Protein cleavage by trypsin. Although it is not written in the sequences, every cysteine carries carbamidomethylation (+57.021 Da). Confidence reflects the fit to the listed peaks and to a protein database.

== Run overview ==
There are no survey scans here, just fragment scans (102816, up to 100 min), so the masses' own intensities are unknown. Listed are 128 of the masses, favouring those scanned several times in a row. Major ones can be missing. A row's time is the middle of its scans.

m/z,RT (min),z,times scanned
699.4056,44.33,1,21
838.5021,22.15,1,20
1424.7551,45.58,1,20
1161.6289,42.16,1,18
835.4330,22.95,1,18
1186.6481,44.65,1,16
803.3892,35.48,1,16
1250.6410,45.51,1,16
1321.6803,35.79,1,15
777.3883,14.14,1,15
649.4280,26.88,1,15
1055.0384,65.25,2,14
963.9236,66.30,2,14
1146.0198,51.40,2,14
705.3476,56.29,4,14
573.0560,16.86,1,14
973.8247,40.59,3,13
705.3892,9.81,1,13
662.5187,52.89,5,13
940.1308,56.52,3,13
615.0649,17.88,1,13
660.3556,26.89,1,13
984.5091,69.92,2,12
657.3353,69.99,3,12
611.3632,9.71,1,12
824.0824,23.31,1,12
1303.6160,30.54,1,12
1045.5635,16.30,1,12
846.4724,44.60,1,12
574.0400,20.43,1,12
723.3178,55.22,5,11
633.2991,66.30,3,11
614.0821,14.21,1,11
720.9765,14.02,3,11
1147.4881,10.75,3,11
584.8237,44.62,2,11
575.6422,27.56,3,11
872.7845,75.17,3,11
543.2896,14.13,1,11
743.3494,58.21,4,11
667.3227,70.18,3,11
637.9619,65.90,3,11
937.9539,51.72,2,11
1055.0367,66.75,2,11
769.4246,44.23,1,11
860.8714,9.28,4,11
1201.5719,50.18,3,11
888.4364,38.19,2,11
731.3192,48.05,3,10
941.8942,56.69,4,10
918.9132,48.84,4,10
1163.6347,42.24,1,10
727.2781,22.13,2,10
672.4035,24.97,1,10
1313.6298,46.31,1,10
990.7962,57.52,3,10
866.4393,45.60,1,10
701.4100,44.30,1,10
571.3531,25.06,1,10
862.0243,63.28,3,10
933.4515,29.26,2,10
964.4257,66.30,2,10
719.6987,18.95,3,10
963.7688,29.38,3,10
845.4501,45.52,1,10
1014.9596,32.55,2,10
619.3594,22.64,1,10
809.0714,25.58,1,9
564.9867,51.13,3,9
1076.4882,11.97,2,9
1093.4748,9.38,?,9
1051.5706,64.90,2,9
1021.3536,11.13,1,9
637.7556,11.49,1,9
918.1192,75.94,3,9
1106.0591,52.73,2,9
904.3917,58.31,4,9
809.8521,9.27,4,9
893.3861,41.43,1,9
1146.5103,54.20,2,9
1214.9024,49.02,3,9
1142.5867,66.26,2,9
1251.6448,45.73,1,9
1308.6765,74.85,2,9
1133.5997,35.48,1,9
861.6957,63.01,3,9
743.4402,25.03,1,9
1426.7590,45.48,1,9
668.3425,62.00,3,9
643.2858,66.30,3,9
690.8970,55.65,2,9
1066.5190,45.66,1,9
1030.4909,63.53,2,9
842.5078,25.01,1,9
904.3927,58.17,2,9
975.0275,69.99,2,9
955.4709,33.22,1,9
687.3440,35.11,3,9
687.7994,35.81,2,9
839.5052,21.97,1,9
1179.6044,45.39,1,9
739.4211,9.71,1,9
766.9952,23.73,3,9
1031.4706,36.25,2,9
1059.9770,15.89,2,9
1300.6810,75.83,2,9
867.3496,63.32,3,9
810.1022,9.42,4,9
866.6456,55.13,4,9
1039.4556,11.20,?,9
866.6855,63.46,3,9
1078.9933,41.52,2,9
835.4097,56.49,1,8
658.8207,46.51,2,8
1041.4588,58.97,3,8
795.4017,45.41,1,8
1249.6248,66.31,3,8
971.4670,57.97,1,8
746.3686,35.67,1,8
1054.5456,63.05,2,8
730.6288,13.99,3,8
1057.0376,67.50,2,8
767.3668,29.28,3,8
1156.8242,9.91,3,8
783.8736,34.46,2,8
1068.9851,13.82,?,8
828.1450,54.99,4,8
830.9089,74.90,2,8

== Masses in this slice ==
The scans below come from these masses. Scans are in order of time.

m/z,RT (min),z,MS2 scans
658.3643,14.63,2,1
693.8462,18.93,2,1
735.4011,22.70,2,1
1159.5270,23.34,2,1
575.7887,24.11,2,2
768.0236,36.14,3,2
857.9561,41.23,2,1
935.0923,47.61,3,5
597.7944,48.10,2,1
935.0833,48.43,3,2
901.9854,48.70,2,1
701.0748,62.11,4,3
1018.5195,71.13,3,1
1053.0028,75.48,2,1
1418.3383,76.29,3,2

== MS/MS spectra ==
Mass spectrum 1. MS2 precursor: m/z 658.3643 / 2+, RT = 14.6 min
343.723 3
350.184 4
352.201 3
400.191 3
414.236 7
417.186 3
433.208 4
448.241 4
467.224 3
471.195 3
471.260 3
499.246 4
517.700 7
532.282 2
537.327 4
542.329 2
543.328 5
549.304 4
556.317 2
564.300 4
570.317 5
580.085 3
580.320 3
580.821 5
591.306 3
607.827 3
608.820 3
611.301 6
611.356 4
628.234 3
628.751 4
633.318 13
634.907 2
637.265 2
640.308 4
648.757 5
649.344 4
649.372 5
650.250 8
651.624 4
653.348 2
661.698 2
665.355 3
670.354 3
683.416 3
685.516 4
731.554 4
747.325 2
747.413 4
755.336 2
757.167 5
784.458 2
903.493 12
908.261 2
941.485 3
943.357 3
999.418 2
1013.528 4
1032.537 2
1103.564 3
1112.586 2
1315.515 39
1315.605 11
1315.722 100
Call: VGKEGVITVNDGK
Probability correct: 90%
Marked peaks: 1315.722 [parent], 633.318 [y6], 414.236 [b4], 649.372 [parent-H2O²⁺], 570.317 [b6], 1013.528 [y10-H2O], 433.208 [y4], 580.320 [y11²⁺], 683.416 [b7], 471.260 [b5], 608.820 [y12²⁺], 532.282 [y5], 542.329 [a6], 1112.586 [b11], 784.458 [b8]

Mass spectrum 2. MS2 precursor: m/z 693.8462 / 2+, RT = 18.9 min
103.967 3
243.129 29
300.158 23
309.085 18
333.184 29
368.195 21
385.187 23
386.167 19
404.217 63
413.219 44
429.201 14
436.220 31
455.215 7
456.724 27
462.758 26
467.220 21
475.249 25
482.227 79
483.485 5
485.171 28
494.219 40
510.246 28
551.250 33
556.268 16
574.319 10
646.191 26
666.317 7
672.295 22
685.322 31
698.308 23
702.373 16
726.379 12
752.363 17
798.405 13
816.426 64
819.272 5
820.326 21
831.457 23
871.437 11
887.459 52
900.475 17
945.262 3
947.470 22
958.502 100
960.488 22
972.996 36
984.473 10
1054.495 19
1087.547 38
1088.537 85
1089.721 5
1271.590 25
Call: EGLEAANQVAAEGK
Probability correct: 99%
Marked peaks: 958.502 [y10], 482.227 [b5-H2O], 816.426 [y8], 404.217 [y4], 887.459 [y9], 413.219 [int. ANQV], 1087.547 [y11], 685.322 [b7], 475.249 [y5], 300.158 [b3], 385.187 [int. AANQ], 386.167 [int. EAAN], 429.201 [b4], 574.319 [y6]

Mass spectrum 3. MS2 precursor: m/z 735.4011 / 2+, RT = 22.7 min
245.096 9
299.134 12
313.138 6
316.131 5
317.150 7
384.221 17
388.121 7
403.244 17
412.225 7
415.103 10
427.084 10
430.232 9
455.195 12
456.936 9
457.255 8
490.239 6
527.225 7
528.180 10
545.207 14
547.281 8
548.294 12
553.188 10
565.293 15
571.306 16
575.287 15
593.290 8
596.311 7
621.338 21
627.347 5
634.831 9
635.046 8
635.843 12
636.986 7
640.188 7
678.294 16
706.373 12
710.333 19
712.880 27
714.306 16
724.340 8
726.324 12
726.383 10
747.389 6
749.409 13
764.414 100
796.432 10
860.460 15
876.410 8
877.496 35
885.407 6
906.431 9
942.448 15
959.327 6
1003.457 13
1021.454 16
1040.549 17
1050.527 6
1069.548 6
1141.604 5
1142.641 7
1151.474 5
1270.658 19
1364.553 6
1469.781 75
Call: ISQTYIPQHINR
Probability correct: 90%
Marked peaks: 764.414 [y6], 1469.781 [parent], 877.496 [y7], 1040.549 [y8], 571.306 [y9²⁺], 565.293 [a5], 706.373 [b6], 726.383 [parent-H2O²⁺], 430.232 [b4], 593.290 [b5], 1050.527 [b9-H2O], 747.389 [y6-NH3], 1141.604 [y9]

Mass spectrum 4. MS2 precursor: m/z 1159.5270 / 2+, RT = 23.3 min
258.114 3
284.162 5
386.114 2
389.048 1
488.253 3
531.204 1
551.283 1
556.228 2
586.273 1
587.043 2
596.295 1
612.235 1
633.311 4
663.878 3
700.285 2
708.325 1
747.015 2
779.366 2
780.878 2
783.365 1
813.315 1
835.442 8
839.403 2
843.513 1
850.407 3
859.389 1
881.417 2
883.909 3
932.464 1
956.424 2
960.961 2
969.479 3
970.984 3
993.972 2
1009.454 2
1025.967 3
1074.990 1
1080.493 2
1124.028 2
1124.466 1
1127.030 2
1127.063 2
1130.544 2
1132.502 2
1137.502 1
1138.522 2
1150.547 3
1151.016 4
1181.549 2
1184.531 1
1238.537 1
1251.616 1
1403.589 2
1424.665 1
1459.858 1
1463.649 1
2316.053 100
Call: PVSPSGAEGGGPSGPSAM[+15.9949]FGSGAGAGR
Probability correct: 75%
Alternative assignments: PVSPSGAEGGGPSGP[+15.9949]SAMFGSGAGAGR (confidence 10%)
Same sequence; the site is what is uncertain.
Marked peaks for the first candidate: 284.162 [b3], 1151.016 [parent-NH3²⁺], 488.253 [y6], 839.403 [b10], 1181.549 [y13], 1009.454 [y24-NH3²⁺], 779.366 [y9], 1080.493 [b13], 596.295 [b7], 1137.502 [b14], 1238.537 [y14]

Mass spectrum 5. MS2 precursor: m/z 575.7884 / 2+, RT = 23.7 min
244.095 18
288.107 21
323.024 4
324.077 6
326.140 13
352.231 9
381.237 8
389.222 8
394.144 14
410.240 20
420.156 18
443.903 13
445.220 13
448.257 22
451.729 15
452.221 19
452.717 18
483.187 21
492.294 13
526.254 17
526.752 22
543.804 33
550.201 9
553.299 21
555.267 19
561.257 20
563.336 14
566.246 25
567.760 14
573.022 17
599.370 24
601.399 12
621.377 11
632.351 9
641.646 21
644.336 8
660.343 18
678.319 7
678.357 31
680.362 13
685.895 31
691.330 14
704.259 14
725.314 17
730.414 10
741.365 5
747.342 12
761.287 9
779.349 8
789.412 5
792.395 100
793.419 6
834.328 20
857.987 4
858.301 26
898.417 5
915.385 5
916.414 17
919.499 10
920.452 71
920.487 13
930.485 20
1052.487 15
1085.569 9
Call: VMQNN[+0.9840]AAVFR
Probability correct: 95%
Marked peaks: 792.395 [y7], 920.452 [y8], 678.357 [y6], 526.752 [y9²⁺+i], 452.221 [y8-NH3²⁺], 526.254 [y9²⁺], 563.336 [y5], 492.294 [y4], 389.222 [int. AAVF]

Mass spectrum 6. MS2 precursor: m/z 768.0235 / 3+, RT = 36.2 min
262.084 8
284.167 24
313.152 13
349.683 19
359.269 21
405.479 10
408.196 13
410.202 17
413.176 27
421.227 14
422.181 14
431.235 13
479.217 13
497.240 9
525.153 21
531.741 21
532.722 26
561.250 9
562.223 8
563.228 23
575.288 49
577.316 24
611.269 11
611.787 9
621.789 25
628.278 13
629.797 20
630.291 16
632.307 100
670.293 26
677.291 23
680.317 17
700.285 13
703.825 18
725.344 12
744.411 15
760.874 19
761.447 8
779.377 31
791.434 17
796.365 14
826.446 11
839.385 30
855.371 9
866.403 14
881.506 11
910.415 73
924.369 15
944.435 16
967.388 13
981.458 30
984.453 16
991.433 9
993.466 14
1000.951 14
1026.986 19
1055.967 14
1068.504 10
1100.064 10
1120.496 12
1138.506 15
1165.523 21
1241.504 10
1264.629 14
Call: PVSPSGAEGGGPSGPSAMFGSGAGAGR
Probability correct: 99%
Marked peaks: 632.307 [y8], 910.415 [y10], 575.288 [y7], 779.377 [y9], 839.385 [b10], 981.458 [y11], 1165.523 [y13], 703.825 [y16²⁺], 993.466 [b12], 1000.951 [y24-H2O²⁺], 313.152 [int. PSGA], 431.235 [y5], 725.344 [b8], 611.787 [y14²⁺]

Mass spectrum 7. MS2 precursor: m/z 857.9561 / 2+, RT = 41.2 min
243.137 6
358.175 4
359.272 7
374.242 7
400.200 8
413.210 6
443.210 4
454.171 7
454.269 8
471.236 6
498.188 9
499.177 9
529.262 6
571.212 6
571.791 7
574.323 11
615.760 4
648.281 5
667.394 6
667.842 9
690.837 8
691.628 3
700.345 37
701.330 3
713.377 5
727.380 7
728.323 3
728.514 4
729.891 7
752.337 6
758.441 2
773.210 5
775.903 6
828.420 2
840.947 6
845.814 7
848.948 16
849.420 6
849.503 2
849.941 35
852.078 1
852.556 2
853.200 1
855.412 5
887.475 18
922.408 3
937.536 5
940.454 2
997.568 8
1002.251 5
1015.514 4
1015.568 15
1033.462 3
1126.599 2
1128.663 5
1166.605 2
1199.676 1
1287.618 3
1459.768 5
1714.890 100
Call: QQSGDALKEALEAGVAK
Probability correct: 99%
Marked peaks: 1714.890 [parent], 887.475 [y9], 848.948 [parent-H2O²⁺], 1015.568 [y10], 574.323 [y6], 499.177 [b5-NH3], 498.188 [b5-H2O], 690.837 [b14-H2O²⁺], 997.568 [y10-H2O], 729.891 [y15²⁺], 374.242 [y4], 775.903 [b16-H2O²⁺], 1128.663 [y11], 443.210 [int. EALE], 828.420 [b8], 940.454 [b9-NH3], 758.441 [y8], 1199.676 [y12]

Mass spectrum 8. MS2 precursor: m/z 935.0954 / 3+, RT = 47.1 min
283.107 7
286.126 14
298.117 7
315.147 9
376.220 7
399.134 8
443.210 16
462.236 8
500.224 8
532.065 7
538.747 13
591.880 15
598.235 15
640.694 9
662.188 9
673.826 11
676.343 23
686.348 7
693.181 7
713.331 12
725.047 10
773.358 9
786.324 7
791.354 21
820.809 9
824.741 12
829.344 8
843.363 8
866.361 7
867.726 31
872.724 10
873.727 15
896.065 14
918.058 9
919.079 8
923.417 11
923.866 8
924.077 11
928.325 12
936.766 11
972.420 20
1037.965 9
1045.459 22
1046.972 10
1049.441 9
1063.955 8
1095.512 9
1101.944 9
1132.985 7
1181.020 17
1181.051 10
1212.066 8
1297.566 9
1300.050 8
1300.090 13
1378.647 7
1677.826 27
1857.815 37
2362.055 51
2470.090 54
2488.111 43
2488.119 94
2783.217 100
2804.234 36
Call: WQQGNVFSCSVMHEALHN[+0.9840]HYTQK selected as M+1
Probability correct: 70%
Marked peaks: 2470.090 [y21-H2O], 2488.111 [y21], 1857.815 [b16-NH3], 676.343 [y5], 1045.459 [y17²⁺], 791.354 [y6], 443.210 [b3], 1300.090 [y22-NH3²⁺], 713.331 [b6], 872.724 [y22³⁺], 1095.512 [y9-NH3], 315.147 [b2], 773.358 [y6-H2O], 1063.955 [b18²⁺], 843.363 [b7-NH3], 500.224 [b4], 298.117 [b2-NH3], 376.220 [y3], 1378.647 [y11]

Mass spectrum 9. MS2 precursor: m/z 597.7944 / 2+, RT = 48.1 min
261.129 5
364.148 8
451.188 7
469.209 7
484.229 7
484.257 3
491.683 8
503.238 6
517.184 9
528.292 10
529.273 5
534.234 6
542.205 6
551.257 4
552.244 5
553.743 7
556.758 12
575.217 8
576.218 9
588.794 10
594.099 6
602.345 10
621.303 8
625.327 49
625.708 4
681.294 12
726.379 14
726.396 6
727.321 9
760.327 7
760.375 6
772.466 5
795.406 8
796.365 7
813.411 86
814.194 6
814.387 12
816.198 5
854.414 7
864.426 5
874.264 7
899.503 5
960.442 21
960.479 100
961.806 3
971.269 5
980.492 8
Call: AYFSTPYAFK
Probability correct: 99%
Marked peaks: 960.479 [y8], 813.411 [y7], 625.327 [y5], 726.379 [y6], 588.794 [parent-H2O²⁺], 795.406 [y7-H2O], 469.209 [b4], 552.244 [b5-H2O]

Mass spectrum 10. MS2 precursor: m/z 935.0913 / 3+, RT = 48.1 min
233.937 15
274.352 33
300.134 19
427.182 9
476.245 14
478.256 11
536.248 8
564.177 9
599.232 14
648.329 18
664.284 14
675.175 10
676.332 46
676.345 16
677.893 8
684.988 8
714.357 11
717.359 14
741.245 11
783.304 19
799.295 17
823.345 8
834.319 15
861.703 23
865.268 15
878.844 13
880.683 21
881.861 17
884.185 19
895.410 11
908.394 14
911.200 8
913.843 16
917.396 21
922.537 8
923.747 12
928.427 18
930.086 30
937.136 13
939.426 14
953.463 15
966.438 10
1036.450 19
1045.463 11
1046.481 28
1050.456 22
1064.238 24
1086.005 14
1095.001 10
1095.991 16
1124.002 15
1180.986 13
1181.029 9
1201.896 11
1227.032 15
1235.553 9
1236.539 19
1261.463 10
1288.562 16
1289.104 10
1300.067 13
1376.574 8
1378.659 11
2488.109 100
Call: WQQGN[+0.9840]VFSCSVMHEALHN[+0.9840]HYTQK
Probability correct: 35%
Alternative assignments: WQQGNVFSCSVMHEALHN[+0.9840]HYTQK selected as M+1 (confidence 25%)
Marked peaks for the first candidate: 1036.450 [y17-H2O²⁺], 1236.539 [y21-NH3²⁺], 928.427 [y7], 881.861 [b15²⁺], 676.345 [y5], 1086.005 [y18-H2O²⁺], 1300.067 [y22-H2O²⁺], 1045.463 [y17²⁺], 1378.659 [y11], 1095.001 [y18²⁺], 1181.029 [y20²⁺]

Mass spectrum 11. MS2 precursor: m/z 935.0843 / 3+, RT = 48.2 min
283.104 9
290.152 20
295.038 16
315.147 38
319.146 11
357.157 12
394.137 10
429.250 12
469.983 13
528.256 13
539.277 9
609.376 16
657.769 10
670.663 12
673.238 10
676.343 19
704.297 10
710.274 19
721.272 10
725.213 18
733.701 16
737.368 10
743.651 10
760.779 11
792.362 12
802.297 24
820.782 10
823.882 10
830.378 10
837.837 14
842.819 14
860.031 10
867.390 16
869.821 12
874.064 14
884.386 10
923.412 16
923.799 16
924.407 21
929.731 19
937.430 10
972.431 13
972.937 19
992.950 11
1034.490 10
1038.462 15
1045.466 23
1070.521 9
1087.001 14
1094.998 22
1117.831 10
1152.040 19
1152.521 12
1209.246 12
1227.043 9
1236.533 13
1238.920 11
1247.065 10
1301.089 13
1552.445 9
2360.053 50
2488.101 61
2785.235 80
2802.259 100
Call: WQQGN[+0.9840]VFSCSVMHEALHN[+0.9840]HYTQK
Probability correct: 50%
Alternative assignments: WQQGNVFSCSVMHEALHN[+0.9840]HYTQK selected as M+1 (confidence 5%); WQQ[+0.9840]GNVFSCSVMHEALHN[+0.9840]HYTQK (confidence 5%)
Marked peaks for the first candidate: 315.147 [b2], 1045.466 [y17²⁺], 1094.998 [y18²⁺], 676.343 [y5], 837.837 [b14-NH3²⁺], 1236.533 [y21-NH3²⁺], 1152.521 [y19²⁺], 830.378 [y21³⁺], 539.277 [y4]

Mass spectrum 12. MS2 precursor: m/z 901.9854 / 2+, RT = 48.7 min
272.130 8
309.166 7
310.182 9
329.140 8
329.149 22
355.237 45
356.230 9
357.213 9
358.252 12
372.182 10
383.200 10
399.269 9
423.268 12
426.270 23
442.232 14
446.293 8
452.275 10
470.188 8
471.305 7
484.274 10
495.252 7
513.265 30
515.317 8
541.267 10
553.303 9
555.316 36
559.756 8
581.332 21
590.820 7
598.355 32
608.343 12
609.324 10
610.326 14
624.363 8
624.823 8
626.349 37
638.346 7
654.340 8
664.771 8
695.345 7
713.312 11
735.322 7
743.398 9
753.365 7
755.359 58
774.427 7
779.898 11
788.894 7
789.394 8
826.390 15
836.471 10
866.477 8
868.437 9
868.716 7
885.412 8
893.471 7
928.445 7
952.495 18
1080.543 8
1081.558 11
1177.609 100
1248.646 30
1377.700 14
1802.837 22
Call: ILQAEAPGASAEEIIYK
Probability correct: 99%
Marked peaks: 1177.609 [y11], 355.237 [b3], 626.349 [b6], 555.316 [b5], 598.355 [a6], 1248.646 [y12], 426.270 [b4], 952.495 [y8], 1377.700 [y13], 442.232 [int. LQAE], 423.268 [y3], 608.343 [b6-H2O], 779.898 [y15-H2O²⁺], 609.324 [b6-NH3], 310.182 [y2], 624.823 [y12²⁺], 789.394 [y15²⁺+i], 1080.543 [y10], 893.471 [parent-NH3²⁺], 788.894 [y15²⁺]

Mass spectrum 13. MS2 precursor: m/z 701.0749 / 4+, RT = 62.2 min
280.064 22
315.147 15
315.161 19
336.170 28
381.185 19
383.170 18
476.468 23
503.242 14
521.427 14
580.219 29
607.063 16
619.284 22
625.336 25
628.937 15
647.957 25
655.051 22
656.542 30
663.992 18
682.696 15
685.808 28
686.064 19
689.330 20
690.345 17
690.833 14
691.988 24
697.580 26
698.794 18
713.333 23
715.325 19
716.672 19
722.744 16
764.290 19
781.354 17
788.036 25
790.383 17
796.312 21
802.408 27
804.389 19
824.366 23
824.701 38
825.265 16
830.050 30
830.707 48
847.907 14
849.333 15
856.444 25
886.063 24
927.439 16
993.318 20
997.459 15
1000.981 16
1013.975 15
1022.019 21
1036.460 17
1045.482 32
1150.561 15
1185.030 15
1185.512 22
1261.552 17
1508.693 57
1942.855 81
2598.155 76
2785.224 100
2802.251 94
Call: WQQGNVFSCSVMHEALHNHYTQK
Probability correct: 90%
Marked peaks: 2598.155 [y22-NH3], 1508.693 [y12], 647.957 [y16³⁺], 713.333 [b6], 689.330 [y11²⁺], 804.389 [y13²⁺], 790.383 [y6], 1036.460 [y17-NH3²⁺], 927.439 [y7], 315.147 [b2], 847.907 [y14²⁺]

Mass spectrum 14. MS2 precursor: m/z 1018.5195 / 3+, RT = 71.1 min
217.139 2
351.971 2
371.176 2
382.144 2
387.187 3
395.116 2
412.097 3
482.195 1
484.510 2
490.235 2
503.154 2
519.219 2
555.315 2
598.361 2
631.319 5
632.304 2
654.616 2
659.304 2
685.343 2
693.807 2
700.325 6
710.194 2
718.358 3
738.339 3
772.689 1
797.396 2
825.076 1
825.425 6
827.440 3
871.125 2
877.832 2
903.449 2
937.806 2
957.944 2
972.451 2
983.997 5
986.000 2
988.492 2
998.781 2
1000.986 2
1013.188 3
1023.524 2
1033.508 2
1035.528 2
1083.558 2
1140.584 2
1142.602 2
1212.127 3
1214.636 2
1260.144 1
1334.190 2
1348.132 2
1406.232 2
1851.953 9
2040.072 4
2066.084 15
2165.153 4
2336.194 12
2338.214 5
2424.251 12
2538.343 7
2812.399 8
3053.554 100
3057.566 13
Call: LMGSELSGNVVDLCPVGALTSKPYAFTAR
Probability correct: 90%
Marked peaks: 3053.554 [parent], 2066.084 [y19], 2336.194 [y22], 1851.953 [y17], 825.425 [y7], 700.325 [b7-H2O], 983.997 [y18²⁺], 631.319 [b6], 2165.153 [y20], 387.187 [int. GSEL], 1212.127 [y23²⁺], 718.358 [b7], 371.176 [b4-H2O], 217.139 [a2], 988.492 [b10], 1023.524 [y9-NH3], 1260.144 [y24-NH3²⁺]

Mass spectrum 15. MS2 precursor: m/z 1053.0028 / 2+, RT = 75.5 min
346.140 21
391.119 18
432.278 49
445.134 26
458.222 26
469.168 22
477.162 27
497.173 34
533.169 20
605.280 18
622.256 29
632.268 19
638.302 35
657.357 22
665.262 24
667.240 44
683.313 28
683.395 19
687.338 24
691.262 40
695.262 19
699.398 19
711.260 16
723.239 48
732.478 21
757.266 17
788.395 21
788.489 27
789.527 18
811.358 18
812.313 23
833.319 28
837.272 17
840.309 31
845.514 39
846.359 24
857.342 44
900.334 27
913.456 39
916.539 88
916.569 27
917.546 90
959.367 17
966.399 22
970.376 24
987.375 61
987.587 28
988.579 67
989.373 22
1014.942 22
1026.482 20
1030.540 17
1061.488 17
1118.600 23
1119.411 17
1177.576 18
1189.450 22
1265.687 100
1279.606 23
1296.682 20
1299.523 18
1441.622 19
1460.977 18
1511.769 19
Call: MDSYVDEFMAAGGSLVTLAK
Probability correct: 90%
Marked peaks: 1265.687 [y13], 917.546 [y10+i], 916.539 [y10], 987.375 [b8], 432.278 [y4], 845.514 [y9], 497.173 [b4], 840.309 [b7], 987.587 [y11], 788.489 [y8], 812.313 [a7], 1189.450 [b10], 1299.523 [b12-H2O], 711.260 [b6]

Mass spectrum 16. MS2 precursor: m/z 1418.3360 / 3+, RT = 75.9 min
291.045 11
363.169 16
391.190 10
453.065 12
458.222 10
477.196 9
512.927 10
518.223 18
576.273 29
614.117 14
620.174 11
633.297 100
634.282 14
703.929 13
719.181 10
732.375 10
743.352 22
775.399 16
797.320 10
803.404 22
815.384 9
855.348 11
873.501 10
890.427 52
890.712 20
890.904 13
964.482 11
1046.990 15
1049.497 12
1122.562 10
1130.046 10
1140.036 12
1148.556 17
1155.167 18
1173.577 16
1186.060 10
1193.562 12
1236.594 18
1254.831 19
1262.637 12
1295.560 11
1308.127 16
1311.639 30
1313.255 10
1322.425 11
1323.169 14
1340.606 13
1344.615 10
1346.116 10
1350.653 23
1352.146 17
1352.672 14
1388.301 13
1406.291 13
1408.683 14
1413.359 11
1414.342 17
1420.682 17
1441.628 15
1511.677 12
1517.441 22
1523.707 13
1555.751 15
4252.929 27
Call: none found

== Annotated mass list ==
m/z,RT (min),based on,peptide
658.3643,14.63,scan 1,VGKEGVITVNDGK
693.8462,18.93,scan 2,EGLEAANQVAAEGK
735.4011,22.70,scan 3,ISQTYIPQHINR
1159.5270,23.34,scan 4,PVSPSGAEGGGPSGPSAM[+15.9949]FGSGAGAGR (site uncertain)
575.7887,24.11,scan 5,VMQNN[+0.9840]AAVFR
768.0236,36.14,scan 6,PVSPSGAEGGGPSGPSAMFGSGAGAGR
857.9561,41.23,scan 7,QQSGDALKEALEAGVAK
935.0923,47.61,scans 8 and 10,WQQGNVFSCSVMHEALHN[+0.9840]HYTQK selected as M+1 (uncertain)
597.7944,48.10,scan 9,AYFSTPYAFK
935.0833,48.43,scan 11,WQQGN[+0.9840]VFSCSVMHEALHN[+0.9840]HYTQK (uncertain)
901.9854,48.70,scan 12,ILQAEAPGASAEEIIYK
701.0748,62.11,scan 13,WQQGNVFSCSVMHEALHNHYTQK
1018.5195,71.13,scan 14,LMGSELSGNVVDLCPVGALTSKPYAFTAR
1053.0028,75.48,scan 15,MDSYVDEFMAAGGSLVTLAK
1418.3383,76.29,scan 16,unlabelled